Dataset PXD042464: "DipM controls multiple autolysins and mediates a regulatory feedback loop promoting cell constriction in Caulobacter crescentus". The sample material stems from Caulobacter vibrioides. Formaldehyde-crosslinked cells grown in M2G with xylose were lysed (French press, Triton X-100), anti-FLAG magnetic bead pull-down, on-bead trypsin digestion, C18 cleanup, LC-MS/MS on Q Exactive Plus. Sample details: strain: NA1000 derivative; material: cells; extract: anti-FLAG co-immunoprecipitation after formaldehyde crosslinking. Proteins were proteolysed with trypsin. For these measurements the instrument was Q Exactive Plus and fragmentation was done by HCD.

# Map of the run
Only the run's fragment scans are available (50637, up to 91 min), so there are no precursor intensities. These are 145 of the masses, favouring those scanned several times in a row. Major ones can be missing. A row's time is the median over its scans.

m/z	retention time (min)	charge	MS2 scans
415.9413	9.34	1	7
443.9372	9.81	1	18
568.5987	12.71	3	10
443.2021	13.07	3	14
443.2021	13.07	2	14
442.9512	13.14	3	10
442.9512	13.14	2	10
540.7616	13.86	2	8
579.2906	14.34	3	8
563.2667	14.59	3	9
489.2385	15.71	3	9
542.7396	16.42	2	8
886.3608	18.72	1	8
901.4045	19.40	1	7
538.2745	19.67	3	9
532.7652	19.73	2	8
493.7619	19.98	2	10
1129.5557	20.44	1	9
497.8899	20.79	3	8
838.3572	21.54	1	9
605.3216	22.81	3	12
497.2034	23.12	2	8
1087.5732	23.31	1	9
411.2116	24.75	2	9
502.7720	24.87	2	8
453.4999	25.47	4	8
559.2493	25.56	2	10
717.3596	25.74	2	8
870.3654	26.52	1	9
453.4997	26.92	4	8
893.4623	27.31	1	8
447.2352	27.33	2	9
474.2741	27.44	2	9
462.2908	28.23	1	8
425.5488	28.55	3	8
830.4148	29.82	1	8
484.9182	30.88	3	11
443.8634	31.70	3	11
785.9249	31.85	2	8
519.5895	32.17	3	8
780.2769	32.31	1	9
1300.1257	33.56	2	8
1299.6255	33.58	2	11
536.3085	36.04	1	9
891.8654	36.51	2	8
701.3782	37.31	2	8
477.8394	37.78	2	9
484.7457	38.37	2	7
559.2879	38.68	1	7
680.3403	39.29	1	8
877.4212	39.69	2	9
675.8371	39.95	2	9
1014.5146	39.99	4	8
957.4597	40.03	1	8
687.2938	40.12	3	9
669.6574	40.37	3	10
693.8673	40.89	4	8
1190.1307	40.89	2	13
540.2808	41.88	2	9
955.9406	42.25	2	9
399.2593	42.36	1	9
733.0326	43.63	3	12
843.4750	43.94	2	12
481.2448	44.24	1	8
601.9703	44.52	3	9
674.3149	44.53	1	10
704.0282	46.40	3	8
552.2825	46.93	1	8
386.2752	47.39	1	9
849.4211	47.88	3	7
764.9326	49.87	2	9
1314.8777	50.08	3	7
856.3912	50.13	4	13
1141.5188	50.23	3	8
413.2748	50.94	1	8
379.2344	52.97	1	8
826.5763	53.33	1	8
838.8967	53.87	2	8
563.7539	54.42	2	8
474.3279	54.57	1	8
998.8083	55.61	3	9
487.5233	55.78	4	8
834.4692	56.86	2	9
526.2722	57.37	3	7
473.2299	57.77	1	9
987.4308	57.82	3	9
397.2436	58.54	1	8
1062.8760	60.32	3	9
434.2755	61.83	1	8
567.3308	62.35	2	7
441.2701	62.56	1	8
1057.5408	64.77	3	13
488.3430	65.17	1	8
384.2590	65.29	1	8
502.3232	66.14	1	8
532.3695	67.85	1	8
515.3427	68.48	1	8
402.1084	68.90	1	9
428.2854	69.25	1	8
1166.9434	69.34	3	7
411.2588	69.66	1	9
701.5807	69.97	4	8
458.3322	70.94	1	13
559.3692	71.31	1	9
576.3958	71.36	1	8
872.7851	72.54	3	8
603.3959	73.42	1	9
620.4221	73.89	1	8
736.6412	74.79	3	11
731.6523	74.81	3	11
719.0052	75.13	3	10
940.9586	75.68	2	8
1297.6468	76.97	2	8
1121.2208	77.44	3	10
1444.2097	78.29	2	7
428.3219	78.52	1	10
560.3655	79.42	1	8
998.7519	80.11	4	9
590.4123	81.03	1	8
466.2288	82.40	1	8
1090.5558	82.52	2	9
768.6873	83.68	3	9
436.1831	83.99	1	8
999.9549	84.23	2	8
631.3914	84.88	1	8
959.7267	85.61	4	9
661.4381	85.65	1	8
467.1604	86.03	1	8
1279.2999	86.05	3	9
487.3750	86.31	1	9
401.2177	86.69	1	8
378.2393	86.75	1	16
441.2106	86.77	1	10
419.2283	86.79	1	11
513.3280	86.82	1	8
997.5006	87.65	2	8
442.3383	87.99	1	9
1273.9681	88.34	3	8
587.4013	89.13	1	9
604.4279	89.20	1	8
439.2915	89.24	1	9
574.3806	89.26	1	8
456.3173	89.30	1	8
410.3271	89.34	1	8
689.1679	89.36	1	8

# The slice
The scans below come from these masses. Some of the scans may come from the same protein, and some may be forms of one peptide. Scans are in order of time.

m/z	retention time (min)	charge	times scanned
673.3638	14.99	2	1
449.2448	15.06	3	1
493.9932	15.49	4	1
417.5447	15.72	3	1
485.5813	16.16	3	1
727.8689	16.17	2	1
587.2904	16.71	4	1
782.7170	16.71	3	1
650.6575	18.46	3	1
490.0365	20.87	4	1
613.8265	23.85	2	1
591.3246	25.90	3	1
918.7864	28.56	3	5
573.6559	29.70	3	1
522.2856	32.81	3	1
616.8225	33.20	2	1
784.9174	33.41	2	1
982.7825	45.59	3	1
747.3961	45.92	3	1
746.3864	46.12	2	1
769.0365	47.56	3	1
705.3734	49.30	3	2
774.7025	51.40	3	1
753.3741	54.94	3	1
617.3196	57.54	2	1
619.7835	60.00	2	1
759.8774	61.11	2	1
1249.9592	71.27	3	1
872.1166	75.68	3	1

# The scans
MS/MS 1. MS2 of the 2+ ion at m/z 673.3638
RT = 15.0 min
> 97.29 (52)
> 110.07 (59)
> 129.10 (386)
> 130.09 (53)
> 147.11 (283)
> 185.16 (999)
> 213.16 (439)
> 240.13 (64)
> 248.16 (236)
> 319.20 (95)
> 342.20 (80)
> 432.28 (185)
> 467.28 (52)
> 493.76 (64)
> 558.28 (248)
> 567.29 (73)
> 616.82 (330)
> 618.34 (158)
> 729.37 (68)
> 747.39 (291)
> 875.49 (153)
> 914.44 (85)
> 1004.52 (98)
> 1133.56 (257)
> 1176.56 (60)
Candidates:
1. IVEEKEADLATK - 99%
Ions assigned:
y1-H2O: 129.10
y1-NH3: 130.09
y1: 147.11
a2: 185.16
b2: 213.16
y2: 248.16
y3: 319.20
b3: 342.20
y4: 432.28
y9-H2O 2+: 493.76
y10-H2O 2+: 558.28
y10 2+: 567.29
y11 2+: 616.82
y6: 618.34
y7-H2O: 729.37
y7: 747.39
y8: 875.49
b8: 914.44
y9: 1004.52
y10: 1133.56

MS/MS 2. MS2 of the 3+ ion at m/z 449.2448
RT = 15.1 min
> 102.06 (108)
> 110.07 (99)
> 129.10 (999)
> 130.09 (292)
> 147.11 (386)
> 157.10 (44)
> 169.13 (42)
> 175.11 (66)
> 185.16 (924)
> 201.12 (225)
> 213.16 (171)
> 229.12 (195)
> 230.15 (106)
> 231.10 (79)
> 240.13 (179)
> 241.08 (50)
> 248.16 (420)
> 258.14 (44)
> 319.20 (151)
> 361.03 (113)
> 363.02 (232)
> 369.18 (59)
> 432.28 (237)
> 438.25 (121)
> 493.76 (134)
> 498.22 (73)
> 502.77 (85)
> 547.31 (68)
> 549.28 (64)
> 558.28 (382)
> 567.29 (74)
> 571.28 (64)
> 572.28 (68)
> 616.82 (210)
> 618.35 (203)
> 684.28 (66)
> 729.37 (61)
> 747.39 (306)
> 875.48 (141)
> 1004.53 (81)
The same neutral mass as scan 1, in a different charge state and at about the same time. Recurring here: that scan's y3, y4, y6, y7, y8, y9, y10 2+ and y11 2+.
Candidates:
1. IVEEKEADLATK - 99%
Ions assigned:
immonium E: 102.06
y1-H2O: 129.10
y1-NH3: 130.09
y1: 147.11
a2: 185.16
int. VE-CO: 201.12
b2: 213.16
int. VE: 229.12
y2-H2O: 230.15
int. EK-H2O: 240.13
y2: 248.16
int. EK: 258.14
y3: 319.20
y4: 432.28
y8 2+: 438.25
y9-H2O 2+: 493.76
y9 2+: 502.77
y5: 547.31
y10-H2O 2+: 558.28
y10 2+: 567.29
y11 2+: 616.82
y6: 618.35
y7-H2O: 729.37
y7: 747.39
y8: 875.48
y9: 1004.53

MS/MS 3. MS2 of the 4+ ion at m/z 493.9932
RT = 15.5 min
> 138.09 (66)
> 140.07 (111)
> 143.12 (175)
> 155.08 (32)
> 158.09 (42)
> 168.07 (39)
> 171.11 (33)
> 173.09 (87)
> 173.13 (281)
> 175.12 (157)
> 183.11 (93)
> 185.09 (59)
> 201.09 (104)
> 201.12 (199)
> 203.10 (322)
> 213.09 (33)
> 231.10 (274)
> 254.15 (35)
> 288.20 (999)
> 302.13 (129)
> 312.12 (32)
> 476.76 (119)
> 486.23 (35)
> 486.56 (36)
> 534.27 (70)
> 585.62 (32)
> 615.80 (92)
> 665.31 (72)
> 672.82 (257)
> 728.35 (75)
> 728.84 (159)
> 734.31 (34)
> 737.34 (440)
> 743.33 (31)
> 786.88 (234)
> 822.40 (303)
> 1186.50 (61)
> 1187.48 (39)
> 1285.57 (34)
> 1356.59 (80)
Candidates:
1. VTEAVENYDRQHQDLR - 99%
Ions assigned:
int. AV-CO: 143.12
y1-NH3: 158.09
int. AV: 171.11
int. EA-CO: 173.09
a2: 173.13
y1: 175.12
b2-H2O: 183.11
int. EA: 201.09
b2: 201.12
int. TE-CO: 203.10
int. TE-H2O: 213.09
int. TE: 231.10
y2: 288.20
int. TEA: 302.13
y7 2+: 476.76
y8 2+: 534.27
y9 2+: 615.80
y10 2+: 672.82
y11-H2O 2+: 728.35
y11-NH3 2+: 728.84
y11 2+: 737.34
y12 2+: 786.88
y13 2+: 822.40

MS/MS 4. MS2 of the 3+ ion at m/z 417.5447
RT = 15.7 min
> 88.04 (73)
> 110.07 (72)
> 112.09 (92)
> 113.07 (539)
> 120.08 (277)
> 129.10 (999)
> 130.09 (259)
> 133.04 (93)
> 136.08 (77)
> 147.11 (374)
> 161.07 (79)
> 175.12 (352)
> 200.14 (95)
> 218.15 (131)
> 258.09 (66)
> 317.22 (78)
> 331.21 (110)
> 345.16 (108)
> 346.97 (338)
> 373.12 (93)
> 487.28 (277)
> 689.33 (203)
Candidates:
1. AKFNTPC(cam)DVAK - 99%
Ions assigned:
immonium D: 88.04
immonium F: 120.08
y1-H2O: 129.10
y1-NH3: 130.09
immonium C(cam): 133.04
y1: 147.11
b2: 200.14
y2: 218.15
y3: 317.22
y6 2+: 345.16
int. PC(cam)D: 373.12
y6: 689.33

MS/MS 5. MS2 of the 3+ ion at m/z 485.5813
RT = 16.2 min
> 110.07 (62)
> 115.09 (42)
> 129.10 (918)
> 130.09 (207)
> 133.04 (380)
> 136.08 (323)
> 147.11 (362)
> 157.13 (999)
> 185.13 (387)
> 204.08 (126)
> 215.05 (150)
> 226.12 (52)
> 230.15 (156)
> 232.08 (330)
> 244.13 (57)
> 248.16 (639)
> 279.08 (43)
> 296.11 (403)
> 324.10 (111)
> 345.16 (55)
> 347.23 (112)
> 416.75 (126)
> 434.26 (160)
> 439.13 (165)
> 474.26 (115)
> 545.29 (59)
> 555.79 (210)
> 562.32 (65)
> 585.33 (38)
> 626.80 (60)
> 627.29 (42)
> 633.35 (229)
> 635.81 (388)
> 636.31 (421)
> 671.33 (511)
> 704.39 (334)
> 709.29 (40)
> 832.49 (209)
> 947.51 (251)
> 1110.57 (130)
Candidates:
1. LAC(cam)YDKAAQSVTK - 99%
Ions assigned:
y1-H2O: 129.10
y1-NH3: 130.09
immonium C(cam): 133.04
immonium Y: 136.08
y1: 147.11
a2: 157.13
b2: 185.13
int. AC(cam)-CO: 204.08
y2-H2O: 230.15
int. AC(cam): 232.08
int. DK: 244.13
y2: 248.16
int. C(cam)Y-CO: 296.11
int. C(cam)Y: 324.10
b3: 345.16
y3: 347.23
y8 2+: 416.75
y4: 434.26
int. C(cam)YD: 439.13
y9 2+: 474.26
y5-NH3: 545.29
y10 2+: 555.79
y5: 562.32
y11-H2O 2+: 626.80
y11-NH3 2+: 627.29
y6: 633.35
y11 2+: 635.81
y11 2+ isotope: 636.31
y12 2+: 671.33
y7: 704.39
y8: 832.49
y9: 947.51
y10: 1110.57

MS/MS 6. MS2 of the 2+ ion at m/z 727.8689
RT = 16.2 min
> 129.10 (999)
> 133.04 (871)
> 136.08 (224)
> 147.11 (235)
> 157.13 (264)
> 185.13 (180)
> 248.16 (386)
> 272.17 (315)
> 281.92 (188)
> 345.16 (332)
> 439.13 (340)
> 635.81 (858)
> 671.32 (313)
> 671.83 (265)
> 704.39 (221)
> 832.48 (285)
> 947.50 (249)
Same neutral mass as scan 5, in a different charge state and at about the same time. Recurring here: scan 5's b3, y1, y2, y7, y8, y9, y11 2+ and y12 2+.
Candidates:
1. LAC(cam)YDKAAQSVTK - 99%
Ions assigned:
y1-H2O: 129.10
immonium C(cam): 133.04
immonium Y: 136.08
y1: 147.11
a2: 157.13
b2: 185.13
y2: 248.16
b3: 345.16
int. C(cam)YD: 439.13
y11 2+: 635.81
y12 2+: 671.32
y7: 704.39
y8: 832.48
y9: 947.50

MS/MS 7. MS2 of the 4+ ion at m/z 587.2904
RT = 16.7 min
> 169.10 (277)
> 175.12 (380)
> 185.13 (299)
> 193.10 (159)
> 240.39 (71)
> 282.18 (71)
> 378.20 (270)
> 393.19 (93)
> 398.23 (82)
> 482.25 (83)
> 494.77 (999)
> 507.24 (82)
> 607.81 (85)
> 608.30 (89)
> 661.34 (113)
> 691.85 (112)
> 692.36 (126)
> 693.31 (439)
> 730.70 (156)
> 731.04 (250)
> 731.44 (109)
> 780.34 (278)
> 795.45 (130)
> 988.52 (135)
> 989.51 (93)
Candidates:
1. IAPAIKDAVKDGGDNTSGEESSGK - 90%
Ions assigned:
b2: 185.13
b3: 282.18
y4: 378.20
y5: 507.24
y7: 693.31
y8: 780.34

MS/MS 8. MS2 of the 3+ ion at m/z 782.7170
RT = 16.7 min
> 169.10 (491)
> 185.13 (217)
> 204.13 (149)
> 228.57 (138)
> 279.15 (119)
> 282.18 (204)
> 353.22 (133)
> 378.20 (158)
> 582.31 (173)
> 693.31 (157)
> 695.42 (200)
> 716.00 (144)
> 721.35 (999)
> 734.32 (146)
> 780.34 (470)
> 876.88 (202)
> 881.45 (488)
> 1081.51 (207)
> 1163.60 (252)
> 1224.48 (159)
Same neutral mass as scan 7, in a different charge state and at about the same time. The peaks in common include scan 7's b2, b3, y4, y7 and y8.
Candidates:
1. IAPAIKDAVKDGGDNTSGEESSGK - 90%
Ions assigned:
int. AP: 169.10
b2: 185.13
y2: 204.13
b3: 282.18
b4: 353.22
y4: 378.20
y7: 693.31
y22 3+: 721.35
y15 2+: 734.32
y8: 780.34
y18 2+: 876.88
y22 2+: 1081.51
y13: 1224.48

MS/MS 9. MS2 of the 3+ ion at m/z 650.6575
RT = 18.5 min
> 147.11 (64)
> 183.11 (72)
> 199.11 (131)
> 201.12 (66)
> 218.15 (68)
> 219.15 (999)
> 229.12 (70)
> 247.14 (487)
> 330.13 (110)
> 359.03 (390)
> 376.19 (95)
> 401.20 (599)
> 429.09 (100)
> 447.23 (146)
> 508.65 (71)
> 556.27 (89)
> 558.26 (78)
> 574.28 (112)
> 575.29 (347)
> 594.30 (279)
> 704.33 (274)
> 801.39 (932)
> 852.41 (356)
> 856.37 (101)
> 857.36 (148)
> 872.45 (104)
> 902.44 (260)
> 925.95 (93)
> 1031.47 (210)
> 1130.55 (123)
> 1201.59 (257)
Candidates:
1. VFSEGTKAVETPEQANSR - 99%
Ions assigned:
int. TP: 199.11
int. VE-CO: 201.12
a2: 219.15
int. VE: 229.12
b2: 247.14
y3: 376.19
y7 2+: 401.20
y4: 447.23
y5-NH3: 558.26
y5: 575.29
y6: 704.33
y7: 801.39
y16 2+: 852.41
y8: 902.44
y17 2+: 925.95
y9: 1031.47
y10: 1130.55
y11: 1201.59

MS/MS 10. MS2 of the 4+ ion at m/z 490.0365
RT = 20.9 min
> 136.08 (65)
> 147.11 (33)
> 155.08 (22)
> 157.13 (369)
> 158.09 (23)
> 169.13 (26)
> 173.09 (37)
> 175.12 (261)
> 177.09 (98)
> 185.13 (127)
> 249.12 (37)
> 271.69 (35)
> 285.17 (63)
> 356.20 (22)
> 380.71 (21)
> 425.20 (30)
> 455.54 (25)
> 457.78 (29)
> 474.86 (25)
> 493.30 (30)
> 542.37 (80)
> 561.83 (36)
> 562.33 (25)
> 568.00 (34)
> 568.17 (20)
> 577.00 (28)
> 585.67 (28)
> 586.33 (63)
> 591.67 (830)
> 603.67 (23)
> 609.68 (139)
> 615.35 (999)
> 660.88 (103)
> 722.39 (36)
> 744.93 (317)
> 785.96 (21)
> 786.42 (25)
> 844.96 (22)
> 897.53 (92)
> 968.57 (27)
Candidates:
1. LAAGRPAPTHAPRPLYLR - 99%
Ions assigned:
immonium Y: 136.08
a2: 157.13
y1-NH3: 158.09
y1: 175.12
b2: 185.13
int. AGR: 285.17
int. AAGR: 356.20
y7 2+: 457.78
y8 2+: 493.30
y9 2+: 561.83
y15 3+: 568.00
y16 3+: 591.67
y17 3+: 615.35
y11 2+: 660.88
y13 2+: 744.93
y7-NH3: 897.53
y8-NH3: 968.57

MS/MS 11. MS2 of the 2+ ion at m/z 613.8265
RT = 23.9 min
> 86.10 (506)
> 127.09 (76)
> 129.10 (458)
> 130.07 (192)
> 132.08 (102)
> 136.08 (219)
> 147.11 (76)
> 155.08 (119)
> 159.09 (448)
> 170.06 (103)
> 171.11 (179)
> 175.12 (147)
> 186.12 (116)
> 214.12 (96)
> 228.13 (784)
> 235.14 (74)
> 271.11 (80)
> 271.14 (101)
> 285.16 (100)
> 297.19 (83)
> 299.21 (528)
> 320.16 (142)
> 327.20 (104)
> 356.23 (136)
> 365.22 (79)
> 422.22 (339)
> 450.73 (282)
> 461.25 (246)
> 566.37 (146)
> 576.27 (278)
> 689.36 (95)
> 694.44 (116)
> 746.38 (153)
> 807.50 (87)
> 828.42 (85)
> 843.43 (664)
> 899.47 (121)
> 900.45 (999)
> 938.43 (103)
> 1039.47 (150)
Candidates:
1. LGGVGPGLDAQSR - 99%
Ions assigned:
immonium L/I: 86.10
int. GP-CO: 127.09
int. GP: 155.08
b2: 171.11
y1: 175.12
int. GGV: 214.12
b3: 228.13
int. GGVG: 271.14
a4: 299.21
b4: 327.20
y8 2+: 422.22
y9 2+: 450.73
y4: 461.25
y5: 576.27
y6: 689.36
y7: 746.38
y8: 843.43
y9: 900.45

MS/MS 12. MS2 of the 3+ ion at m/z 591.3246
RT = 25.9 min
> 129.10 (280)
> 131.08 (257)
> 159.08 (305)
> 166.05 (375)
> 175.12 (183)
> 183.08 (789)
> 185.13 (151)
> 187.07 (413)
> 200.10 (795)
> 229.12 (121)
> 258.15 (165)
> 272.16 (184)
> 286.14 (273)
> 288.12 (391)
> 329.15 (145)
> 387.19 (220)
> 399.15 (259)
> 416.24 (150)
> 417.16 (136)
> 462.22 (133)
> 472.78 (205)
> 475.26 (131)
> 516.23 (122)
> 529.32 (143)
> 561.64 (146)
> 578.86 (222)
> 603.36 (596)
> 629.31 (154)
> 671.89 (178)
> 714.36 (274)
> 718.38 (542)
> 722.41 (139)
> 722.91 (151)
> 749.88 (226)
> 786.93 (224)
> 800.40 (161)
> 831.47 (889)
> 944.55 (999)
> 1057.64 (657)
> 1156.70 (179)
Candidates:
1. AQETGEVIIIDKQTAR - 99%
Ions assigned:
int. TG-CO: 131.08
int. TG: 159.08
y1: 175.12
b2-NH3: 183.08
int. GE: 187.07
b2: 200.10
int. EV: 229.12
int. GEV: 286.14
int. ETG: 288.12
b3: 329.15
int. TGEV: 387.19
y7 2+: 416.24
int. ETGE: 417.16
y8 2+: 472.78
y4: 475.26
y9 2+: 529.32
y10 2+: 578.86
y5: 603.36
y12 2+: 671.89
y6: 718.38
y13 2+: 722.41
y13 2+ isotope: 722.91
y14 2+: 786.93
y7: 831.47
y8: 944.55
y9: 1057.64
y10: 1156.70

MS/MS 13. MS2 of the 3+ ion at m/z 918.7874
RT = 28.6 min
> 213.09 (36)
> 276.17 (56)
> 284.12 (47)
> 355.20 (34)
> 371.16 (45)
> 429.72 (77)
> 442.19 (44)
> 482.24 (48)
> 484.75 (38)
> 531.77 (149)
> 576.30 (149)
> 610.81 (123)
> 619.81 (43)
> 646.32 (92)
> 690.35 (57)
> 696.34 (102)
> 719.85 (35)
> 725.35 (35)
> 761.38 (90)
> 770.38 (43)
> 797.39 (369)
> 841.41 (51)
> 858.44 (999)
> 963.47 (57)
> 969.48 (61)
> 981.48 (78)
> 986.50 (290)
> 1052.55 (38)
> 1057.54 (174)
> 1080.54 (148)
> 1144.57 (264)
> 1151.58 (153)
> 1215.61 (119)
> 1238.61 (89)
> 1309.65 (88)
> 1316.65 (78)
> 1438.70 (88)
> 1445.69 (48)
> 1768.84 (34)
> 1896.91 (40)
Candidates: unassigned

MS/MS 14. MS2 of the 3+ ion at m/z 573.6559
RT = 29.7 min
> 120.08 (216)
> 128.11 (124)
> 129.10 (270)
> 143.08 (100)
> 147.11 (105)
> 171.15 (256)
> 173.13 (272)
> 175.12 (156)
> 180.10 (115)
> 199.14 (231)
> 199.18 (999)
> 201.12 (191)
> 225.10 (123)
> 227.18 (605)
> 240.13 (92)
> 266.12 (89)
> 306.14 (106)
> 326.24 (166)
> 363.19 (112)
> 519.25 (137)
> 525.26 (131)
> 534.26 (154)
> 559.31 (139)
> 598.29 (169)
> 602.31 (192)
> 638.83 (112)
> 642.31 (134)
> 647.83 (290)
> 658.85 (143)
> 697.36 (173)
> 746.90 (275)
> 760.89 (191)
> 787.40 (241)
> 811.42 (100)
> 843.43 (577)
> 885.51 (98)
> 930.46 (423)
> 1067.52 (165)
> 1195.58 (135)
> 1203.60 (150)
Candidates:
1. IIVVVGAHSPQVGESAR - 99%
Ions assigned:
int. VV-CO: 171.15
y1: 175.12
int. VV: 199.14
a2: 199.18
int. HS: 225.10
b2: 227.18
int. GAH: 266.12
b3: 326.24
y5: 519.25
y10-H2O 2+: 525.26
y10 2+: 534.26
y12 2+: 598.29
y13-H2O 2+: 638.83
y13 2+: 647.83
y14 2+: 697.36
y15 2+: 746.90
y8: 843.43
y9: 930.46
y10: 1067.52
y12: 1195.58
Likely interfering peptide: VTGFLGSGSKPMPVSEK/3 at m/z 574.30, with y1 147.11, b2 201.12, y3 363.19, y5 559.31, y7 787.40, y12 1203.60

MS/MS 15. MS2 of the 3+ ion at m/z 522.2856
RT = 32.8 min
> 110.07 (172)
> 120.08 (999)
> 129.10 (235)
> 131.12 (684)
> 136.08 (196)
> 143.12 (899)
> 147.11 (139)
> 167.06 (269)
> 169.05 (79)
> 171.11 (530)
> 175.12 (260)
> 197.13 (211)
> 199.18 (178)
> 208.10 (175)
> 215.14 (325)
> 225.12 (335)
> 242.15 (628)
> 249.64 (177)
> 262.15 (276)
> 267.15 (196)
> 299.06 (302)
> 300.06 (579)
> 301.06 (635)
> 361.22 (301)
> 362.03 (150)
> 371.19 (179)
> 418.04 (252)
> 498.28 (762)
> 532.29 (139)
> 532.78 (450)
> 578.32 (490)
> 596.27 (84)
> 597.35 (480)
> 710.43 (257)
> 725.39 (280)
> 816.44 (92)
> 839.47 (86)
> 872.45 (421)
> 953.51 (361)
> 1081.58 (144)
Candidates:
1. LQELQNELVHVSR - 99%
Ions assigned:
immonium H: 110.07
y1: 175.12
b2-NH3: 225.12
b2: 242.15
y4 2+: 249.64
y2: 262.15
y3: 361.22
b3: 371.19
y4: 498.28
y9-H2O 2+: 532.29
y9-NH3 2+: 532.78
y5: 597.35
y6: 710.43
y7: 839.47
y8: 953.51
y9: 1081.58

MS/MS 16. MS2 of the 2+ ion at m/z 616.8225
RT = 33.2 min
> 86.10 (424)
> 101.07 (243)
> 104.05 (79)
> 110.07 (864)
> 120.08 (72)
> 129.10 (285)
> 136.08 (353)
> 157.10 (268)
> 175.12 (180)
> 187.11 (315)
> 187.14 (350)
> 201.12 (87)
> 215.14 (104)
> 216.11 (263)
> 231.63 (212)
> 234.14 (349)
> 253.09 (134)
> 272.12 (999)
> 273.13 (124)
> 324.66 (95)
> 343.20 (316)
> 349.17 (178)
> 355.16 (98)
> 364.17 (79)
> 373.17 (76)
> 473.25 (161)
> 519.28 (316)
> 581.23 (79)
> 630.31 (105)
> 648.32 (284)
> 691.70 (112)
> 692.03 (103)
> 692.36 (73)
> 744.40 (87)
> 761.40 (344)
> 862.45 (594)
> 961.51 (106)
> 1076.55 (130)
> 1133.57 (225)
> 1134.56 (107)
Candidates:
1. VGDVTLEGLDSK - 99%
Ions assigned:
immonium L/I: 86.10
a2: 129.10
b2: 157.10
int. TL-CO: 187.14
int. VT: 201.12
int. TL: 215.14
y2: 234.14
b3: 272.12
y6 2+: 324.66
y3: 349.17
int. GDVT: 373.17
y5: 519.28
y6-H2O: 630.31
y6: 648.32
y7: 761.40
y8: 862.45
y9: 961.51
y10: 1076.55
y11: 1133.57

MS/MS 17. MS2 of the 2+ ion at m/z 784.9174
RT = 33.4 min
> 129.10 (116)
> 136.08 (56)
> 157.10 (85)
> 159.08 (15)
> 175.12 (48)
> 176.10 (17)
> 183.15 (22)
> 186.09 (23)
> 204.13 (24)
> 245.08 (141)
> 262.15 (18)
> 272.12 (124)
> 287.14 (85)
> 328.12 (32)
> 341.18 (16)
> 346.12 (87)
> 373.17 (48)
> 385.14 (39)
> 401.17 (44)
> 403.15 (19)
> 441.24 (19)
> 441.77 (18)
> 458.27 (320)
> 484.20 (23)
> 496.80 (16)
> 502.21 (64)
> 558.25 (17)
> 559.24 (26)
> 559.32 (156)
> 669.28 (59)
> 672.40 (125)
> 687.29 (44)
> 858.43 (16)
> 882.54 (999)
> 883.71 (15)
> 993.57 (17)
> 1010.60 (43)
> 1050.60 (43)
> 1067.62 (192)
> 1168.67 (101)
Candidates:
1. GVDETGQPILTPVSR - 99%
Ions assigned:
a2: 129.10
b2: 157.10
int. TG: 159.08
y1: 175.12
int. GQ: 186.09
int. DE: 245.08
y2: 262.15
b3: 272.12
int. TGQ: 287.14
int. DET-H2O: 328.12
int. DET: 346.12
a4: 373.17
b4: 401.17
int. DETG: 403.15
y4-NH3: 441.24
y8 2+: 441.77
y4: 458.27
b5-H2O: 484.20
y9-H2O 2+: 496.80
b5: 502.21
b6: 559.24
y5: 559.32
b7-H2O: 669.28
y6: 672.40
b7: 687.29
y8: 882.54
y9-NH3: 993.57
y9: 1010.60
y10-NH3: 1050.60
y10: 1067.62
y11: 1168.67

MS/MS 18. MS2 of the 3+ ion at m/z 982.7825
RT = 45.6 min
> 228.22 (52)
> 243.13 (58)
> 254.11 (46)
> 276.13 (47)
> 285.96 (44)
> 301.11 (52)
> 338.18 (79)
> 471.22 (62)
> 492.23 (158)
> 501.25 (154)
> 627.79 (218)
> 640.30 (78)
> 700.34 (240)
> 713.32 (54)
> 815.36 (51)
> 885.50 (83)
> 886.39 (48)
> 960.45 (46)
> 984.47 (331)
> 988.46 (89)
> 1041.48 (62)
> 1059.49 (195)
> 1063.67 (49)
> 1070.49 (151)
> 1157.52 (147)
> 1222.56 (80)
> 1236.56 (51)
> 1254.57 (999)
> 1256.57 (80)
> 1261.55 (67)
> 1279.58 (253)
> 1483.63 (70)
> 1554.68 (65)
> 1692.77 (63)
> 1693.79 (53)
Candidates:
1. ELMTHTAGFAYGLANDPSSPADQAYYR - 99%
Ions assigned:
b2: 243.13
int. AGF: 276.13
int. AND: 301.11
y2: 338.18
y8 2+: 492.23
y3: 501.25
y11 2+: 627.79
b12 2+: 640.30
y5: 700.34
b6: 713.32
y6: 815.36
b9: 988.46
b10-H2O: 1041.48
b10: 1059.49
y9: 1070.49
y10: 1157.52
b11: 1222.56
y23 2+: 1236.56
y11: 1254.57
b12-H2O: 1261.55
b12: 1279.58
y13: 1483.63
y14: 1554.68
b16: 1692.77

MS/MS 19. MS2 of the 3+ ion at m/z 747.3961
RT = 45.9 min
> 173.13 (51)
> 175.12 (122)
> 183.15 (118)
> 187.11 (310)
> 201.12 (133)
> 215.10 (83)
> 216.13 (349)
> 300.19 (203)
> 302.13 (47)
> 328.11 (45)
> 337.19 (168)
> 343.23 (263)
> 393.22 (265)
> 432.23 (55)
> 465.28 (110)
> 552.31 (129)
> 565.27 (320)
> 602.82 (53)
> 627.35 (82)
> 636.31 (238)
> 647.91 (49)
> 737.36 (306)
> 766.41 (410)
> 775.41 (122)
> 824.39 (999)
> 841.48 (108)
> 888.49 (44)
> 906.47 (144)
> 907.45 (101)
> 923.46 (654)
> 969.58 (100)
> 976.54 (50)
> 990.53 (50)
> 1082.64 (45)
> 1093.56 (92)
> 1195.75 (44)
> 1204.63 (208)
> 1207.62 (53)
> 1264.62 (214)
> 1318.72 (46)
Candidates:
1. DVSKPPAAPLGGGGLVSTAGDFAR - 99%
Ions assigned:
y1: 175.12
a2: 187.11
b2: 215.10
int. SK: 216.13
int. LVS: 300.19
b3: 302.13
int. PPAA: 337.19
y3: 393.22
b9 2+: 432.23
y5: 565.27
b14 2+: 602.82
y6: 636.31
y7: 737.36
b8: 766.41
y8: 824.39
y9: 923.46
b10: 976.54
y11: 1093.56
b14: 1204.63
y14: 1264.62

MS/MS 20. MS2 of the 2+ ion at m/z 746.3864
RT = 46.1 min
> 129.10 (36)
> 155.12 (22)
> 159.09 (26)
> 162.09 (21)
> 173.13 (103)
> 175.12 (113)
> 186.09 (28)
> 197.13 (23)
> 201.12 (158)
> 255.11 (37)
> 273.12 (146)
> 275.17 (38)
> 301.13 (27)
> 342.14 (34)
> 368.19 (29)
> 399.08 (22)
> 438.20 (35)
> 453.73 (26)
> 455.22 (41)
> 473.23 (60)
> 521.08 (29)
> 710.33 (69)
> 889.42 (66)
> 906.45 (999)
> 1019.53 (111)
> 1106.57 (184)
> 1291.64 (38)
Candidates:
1. LSGQSLPVFMQER - 99%
Ions assigned:
a2: 173.13
y1: 175.12
int. GQ: 186.09
int. PV: 197.13
b2: 201.12
int. SGQ-H2O: 255.11
int. SGQ: 273.12
b4-H2O: 368.19
y7 2+: 453.73
b5-H2O: 455.22
b5: 473.23
y5: 710.33
y7-NH3: 889.42
y7: 906.45
y8: 1019.53
y9: 1106.57
y11: 1291.64

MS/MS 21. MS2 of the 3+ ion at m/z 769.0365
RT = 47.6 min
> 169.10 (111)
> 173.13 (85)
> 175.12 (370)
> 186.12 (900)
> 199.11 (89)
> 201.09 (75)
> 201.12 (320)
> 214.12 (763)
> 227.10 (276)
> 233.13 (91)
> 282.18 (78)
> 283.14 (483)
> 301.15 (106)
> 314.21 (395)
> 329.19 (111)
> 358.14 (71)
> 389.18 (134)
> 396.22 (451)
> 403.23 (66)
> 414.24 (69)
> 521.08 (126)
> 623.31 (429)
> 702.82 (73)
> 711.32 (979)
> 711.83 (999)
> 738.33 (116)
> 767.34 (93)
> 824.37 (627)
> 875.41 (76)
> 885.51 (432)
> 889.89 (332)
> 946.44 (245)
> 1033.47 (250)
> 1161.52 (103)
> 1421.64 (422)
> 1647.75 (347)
Candidates:
1. NVSLLMPEPYQSAHDGYLDR - 99%
Ions assigned:
int. SL-CO: 173.13
y1: 175.12
a2: 186.12
int. PE-CO: 199.11
int. SL: 201.12
b2: 214.12
int. PE: 227.10
b3-H2O: 283.14
b3: 301.15
int. SLL: 314.21
int. MPE: 358.14
int. PYQ: 389.18
b4-H2O: 396.22
y3: 403.23
b4: 414.24
y5: 623.31
y12-NH3 2+: 702.82
y12 2+: 711.32
y12 2+ isotope: 711.83
y6: 738.33
y13-NH3 2+: 767.34
y14 2+: 824.37
y7: 875.41
y15 2+: 889.89
y8: 946.44
y9: 1033.47
y10: 1161.52
y12: 1421.64
y14: 1647.75

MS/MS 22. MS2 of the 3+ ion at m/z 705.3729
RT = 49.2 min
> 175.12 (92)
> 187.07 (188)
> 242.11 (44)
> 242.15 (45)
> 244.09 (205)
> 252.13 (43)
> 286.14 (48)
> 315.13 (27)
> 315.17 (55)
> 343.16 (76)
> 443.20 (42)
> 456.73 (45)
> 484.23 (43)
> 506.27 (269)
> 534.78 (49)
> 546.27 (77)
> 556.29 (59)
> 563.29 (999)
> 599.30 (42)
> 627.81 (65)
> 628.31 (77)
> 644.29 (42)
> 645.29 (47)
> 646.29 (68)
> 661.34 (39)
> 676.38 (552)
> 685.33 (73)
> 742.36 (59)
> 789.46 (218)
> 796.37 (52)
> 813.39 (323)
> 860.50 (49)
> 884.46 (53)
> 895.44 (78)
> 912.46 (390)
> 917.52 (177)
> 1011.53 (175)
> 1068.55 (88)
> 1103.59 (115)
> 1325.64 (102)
Candidates:
1. AFSHLEGAVVGEGALIGPYAR - 99%
Ions assigned:
y1: 175.12
int. EG: 187.07
int. GAL: 242.15
int. GEG: 244.09
int. VGE: 286.14
int. VGEG: 343.16
b4: 443.20
b9 2+: 456.73
y4: 506.27
b11 2+: 534.78
y5-NH3: 546.27
b5: 556.29
y5: 563.29
b12 2+: 599.30
b13 2+: 627.81
b13 2+ isotope: 628.31
y6: 676.38
b6: 685.33
b7: 742.36
y7: 789.46
b8: 813.39
y8: 860.50
a9: 884.46
b9: 912.46
y9: 917.52
b10: 1011.53
b11: 1068.55
y11: 1103.59
b14: 1325.64

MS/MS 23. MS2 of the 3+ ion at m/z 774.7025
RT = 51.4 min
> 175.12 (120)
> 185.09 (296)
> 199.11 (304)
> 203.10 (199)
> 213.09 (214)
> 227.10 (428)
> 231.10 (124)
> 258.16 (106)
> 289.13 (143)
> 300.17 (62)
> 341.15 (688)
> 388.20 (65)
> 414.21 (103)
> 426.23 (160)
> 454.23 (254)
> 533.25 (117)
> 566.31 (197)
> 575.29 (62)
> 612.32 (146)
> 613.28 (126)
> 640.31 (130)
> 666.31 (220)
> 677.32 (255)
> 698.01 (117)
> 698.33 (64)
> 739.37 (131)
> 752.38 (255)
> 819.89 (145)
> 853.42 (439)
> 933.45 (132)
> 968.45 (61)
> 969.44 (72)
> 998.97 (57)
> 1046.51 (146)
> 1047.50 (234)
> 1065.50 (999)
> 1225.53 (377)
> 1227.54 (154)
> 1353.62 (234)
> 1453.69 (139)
Candidates:
1. ETPENLWVKC(cam)PDTGEMIFR - 99%
Ions assigned:
y1: 175.12
int. TP: 199.11
a2: 203.10
b2-H2O: 213.09
int. PE: 227.10
b2: 231.10
int. KC(cam): 289.13
int. LW: 300.17
int. PEN: 341.15
int. VKC(cam): 388.20
int. NLW: 414.21
int. PENL: 454.23
y9 2+: 533.25
y4: 566.31
y10 2+: 613.28
int. PENLW: 640.31
b6-H2O: 666.31
y11 2+: 677.32
y17 3+: 698.01
int. PENLWV: 739.37
y6: 752.38
y13 2+: 819.89
y7: 853.42
y15 2+: 933.45
y8: 968.45
y17 2+: 1046.51
y9-H2O: 1047.50
y9: 1065.50
y10: 1225.53
y11: 1353.62

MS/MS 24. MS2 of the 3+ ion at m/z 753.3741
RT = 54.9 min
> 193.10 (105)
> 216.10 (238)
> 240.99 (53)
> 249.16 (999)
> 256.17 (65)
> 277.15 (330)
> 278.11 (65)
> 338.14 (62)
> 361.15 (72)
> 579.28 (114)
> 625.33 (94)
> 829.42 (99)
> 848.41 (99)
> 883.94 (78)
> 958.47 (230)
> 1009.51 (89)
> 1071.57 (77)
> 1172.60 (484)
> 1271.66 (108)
Candidates:
1. LYNTASSSYVTLEHLSDMVK - 90%
Ions assigned:
int. NT: 216.10
a2: 249.16
b2: 277.15
int. YN: 278.11
int. SSY: 338.14
y5: 579.28
y7: 829.42
y15 2+: 848.41
b16 2+: 883.94
y8: 958.47
y9: 1071.57
y10: 1172.60
y11: 1271.66

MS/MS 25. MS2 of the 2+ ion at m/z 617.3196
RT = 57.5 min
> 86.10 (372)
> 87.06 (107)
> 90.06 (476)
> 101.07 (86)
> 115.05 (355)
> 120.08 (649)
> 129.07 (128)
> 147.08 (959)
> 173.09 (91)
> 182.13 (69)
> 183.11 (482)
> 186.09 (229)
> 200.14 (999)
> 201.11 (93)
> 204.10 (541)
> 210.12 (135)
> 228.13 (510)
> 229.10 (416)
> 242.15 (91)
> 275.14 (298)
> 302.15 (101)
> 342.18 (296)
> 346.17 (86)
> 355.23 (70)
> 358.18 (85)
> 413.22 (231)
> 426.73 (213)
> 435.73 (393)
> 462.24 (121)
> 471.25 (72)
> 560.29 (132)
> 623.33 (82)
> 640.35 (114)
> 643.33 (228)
Candidates:
1. QVPMIAFTAAGGA - 99%
Ions assigned:
immonium L/I: 86.10
int. GG-CO: 87.06
y1: 90.06
a1: 101.07
int. GG: 115.05
immonium F: 120.08
y2-H2O: 129.07
y2: 147.08
int. TA: 173.09
y3-H2O: 186.09
a2: 200.14
int. PM-CO: 201.11
y3: 204.10
b2-H2O: 210.12
b2: 228.13
int. PM: 229.10
y4: 275.14
int. PMI: 342.18
y5: 346.17
int. PMIA: 413.22
int. PMIAF: 560.29
b6-NH3: 623.33
b6: 640.35

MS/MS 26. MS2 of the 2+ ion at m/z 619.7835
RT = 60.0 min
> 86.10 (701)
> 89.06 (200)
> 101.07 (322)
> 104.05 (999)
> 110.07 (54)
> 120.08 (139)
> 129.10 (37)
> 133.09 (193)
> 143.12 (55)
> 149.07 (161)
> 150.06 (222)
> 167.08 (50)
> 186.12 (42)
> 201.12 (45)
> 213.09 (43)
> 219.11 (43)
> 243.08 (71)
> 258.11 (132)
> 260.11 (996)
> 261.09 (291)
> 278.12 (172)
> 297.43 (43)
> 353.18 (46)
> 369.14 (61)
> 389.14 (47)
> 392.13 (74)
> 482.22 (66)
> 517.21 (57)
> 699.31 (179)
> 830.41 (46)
Candidates:
1. MQEGALSLMQM - 99%
Ions assigned:
immonium L/I: 86.10
immonium Q: 101.07
immonium M: 104.05
y1: 150.06
int. LS: 201.12
b2-NH3: 243.08
int. QE: 258.11
b2: 260.11
y2-NH3: 261.09
y2: 278.12
b3: 389.14
y3-NH3: 392.13
b5: 517.21
b7-H2O: 699.31
b8: 830.41

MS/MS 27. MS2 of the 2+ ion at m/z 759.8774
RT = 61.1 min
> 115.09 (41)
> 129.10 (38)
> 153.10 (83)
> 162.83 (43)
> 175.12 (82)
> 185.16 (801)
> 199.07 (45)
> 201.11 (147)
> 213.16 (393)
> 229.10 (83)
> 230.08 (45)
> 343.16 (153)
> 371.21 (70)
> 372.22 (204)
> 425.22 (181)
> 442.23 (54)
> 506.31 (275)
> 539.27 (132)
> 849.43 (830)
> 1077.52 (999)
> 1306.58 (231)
Candidates:
1. VLGGDPMPMDAIFR - 90%
Ions assigned:
y1: 175.12
a2: 185.16
int. PM-CO: 201.11
b2: 213.16
int. PM: 229.10
int. GGD: 230.08
int. LGGD: 343.16
y7 2+: 425.22
b5: 442.23
y4: 506.31
y9 2+: 539.27
y7: 849.43
y9: 1077.52

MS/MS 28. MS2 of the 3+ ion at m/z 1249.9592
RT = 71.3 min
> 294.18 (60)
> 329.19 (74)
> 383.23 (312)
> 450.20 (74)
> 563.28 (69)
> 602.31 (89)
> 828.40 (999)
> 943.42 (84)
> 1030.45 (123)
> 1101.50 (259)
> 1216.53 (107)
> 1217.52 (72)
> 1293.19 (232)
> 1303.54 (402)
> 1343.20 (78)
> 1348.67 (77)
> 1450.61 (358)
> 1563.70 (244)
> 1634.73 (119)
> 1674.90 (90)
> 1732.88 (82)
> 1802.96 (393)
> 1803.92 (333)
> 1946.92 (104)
Candidates:
1. AALTVGNDTGPTHLLAAAGAPTIALFSDASDPELC(cam)GPR - 90%
Ions assigned:
y3: 329.19
int. APTI: 383.23
y5: 602.31
y7: 828.40
y8: 943.42
y9: 1030.45
y10: 1101.50
y11: 1216.53
y12: 1303.54
b14: 1348.67
y13: 1450.61
y14: 1563.70
y15: 1634.73
b18: 1674.90
b20: 1802.96

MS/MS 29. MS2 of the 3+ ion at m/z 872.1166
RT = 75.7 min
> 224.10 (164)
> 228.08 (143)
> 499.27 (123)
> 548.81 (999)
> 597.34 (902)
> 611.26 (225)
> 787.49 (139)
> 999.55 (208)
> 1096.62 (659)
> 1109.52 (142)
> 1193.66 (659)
Candidates:
1. AAGIWPDAPTEPGSAPPPDLSWILR - 90%
Ions assigned:
b5: 499.27
y9 2+: 548.81
y10 2+: 597.34
int. PDAPTE: 611.26
y6: 787.49
y8: 999.55
y9: 1096.62
b11: 1109.52
y10: 1193.66

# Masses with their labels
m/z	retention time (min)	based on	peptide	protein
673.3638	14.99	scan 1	IVEEKEADLATK	glmU
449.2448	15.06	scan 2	IVEEKEADLATK	glmU
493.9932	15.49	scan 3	VTEAVENYDRQHQDLR	M28 Zn-Peptidase (A0A0H3C4Z2)
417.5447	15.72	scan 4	AKFNTPC(cam)DVAK	Transporter, major facilitator superfamily (A0A0H3C6B2)
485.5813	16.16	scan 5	LAC(cam)YDKAAQSVTK	Uncharacterized protein (A0A0H3CDE9)
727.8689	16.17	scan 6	LAC(cam)YDKAAQSVTK	Uncharacterized protein (A0A0H3CDE9)
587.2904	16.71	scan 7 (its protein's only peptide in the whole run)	IAPAIKDAVKDGGDNTSGEESSGK	Colicin V production protein CvpA (A0A0H3CA62) (rests on one peptide)
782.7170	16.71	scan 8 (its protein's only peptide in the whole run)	IAPAIKDAVKDGGDNTSGEESSGK	Colicin V production protein CvpA (A0A0H3CA62) (rests on one peptide)
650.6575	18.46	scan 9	VFSEGTKAVETPEQANSR	M28 Zn-Peptidase (A0A0H3C4Z2)
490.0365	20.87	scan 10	LAAGRPAPTHAPRPLYLR	tRNA threonylcarbamoyl adenosine modification protein, YeaZ family (A0A0H3C4D9)
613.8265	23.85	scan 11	LGGVGPGLDAQSR	Beta-lactamase family protein (A0A0H3C8K6)
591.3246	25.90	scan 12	AQETGEVIIIDKQTAR	Uncharacterized protein (A0A0H3CDE9)
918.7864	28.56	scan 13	unlabelled	-
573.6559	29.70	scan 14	IIVVVGAHSPQVGESAR	glmU
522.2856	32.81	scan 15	LQELQNELVHVSR	fixL
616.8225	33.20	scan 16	VGDVTLEGLDSK	Transporter, major facilitator superfamily (A0A0H3C6B2)
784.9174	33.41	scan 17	GVDETGQPILTPVSR	Beta-lactamase family protein (A0A0H3C8K6)
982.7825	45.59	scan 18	ELMTHTAGFAYGLANDPSSPADQAYYR	Beta-lactamase family protein (A0A0H3C8K6)
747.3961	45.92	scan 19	DVSKPPAAPLGGGGLVSTAGDFAR	Beta-lactamase family protein (A0A0H3C8K6)
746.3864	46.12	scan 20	LSGQSLPVFMQER	Beta-lactamase family protein (A0A0H3C8K6)
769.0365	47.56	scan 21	NVSLLMPEPYQSAHDGYLDR	fixL
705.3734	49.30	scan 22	AFSHLEGAVVGEGALIGPYAR	glmU
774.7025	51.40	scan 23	ETPENLWVKC(cam)PDTGEMIFR	accD
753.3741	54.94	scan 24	LYNTASSSYVTLEHLSDMVK	Methyl-accepting chemotaxis protein (A0A0H3C4X3)
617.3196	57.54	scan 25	QVPMIAFTAAGGA	accD
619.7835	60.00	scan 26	MQEGALSLMQM	accD
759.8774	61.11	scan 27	VLGGDPMPMDAIFR	Beta-lactamase family protein (A0A0H3C8K6)
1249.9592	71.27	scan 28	AALTVGNDTGPTHLLAAAGAPTIALFSDASDPELC(cam)GPR	ADP-heptose--LPS heptosyltransferase (A0A0H3C7B3)
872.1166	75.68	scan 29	AAGIWPDAPTEPGSAPPPDLSWILR	ADP-heptose--LPS heptosyltransferase (A0A0H3C7B3)

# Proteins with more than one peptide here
- Scans 1, 2, 14 and 22: 3 peptides of Bifunctional protein GlmU (glmU, B8GYT1). These scans cover residues 57-73, 163-174 and 304-324 of its 462 residues.
- Scans 3 and 9: 2 peptides of M28 Zn-Peptidase (CCNA_00933, A0A0H3C4Z2). These scans cover residues 239-256 and 315-330 of its 468 residues.
- Scans 4 and 16: 2 peptides of Transporter, major facilitator superfamily (CCNA_01031, A0A0H3C6B2). These scans cover residues 367-377 and 402-413 of its 550 residues.
- Scans 5, 6 and 12: 2 peptides of Uncharacterized protein (CCNA_02913, A0A0H3CDE9). These scans cover residues 54-82 of its 185 residues.
- Scans 11, 17, 18, 19, 20 and 27: 6 peptides of Beta-lactamase family protein (CCNA_01638, A0A0H3C8K6). These scans cover residues 85-98, 141-155, 161-187, 232-244, 289-312 and 421-433 of its 462 residues.
- Scans 15 and 21: 2 peptides of Sensor protein FixL (fixL, A0A0H3C7U2). These scans cover residues 167-186 and 245-257 of its 495 residues.
- Scans 23, 25 and 26: 3 peptides of Acetyl-coenzyme A carboxylase carboxyl transferase subunit beta (accD, B8H660). These scans cover residues 40-58, 174-186 and 188-198 of its 307 residues.
- Scans 28 and 29: 2 peptides of ADP-heptose--LPS heptosyltransferase (CCNA_01103, A0A0H3C7B3). These scans cover residues 140-164 and 257-294 of its 323 residues.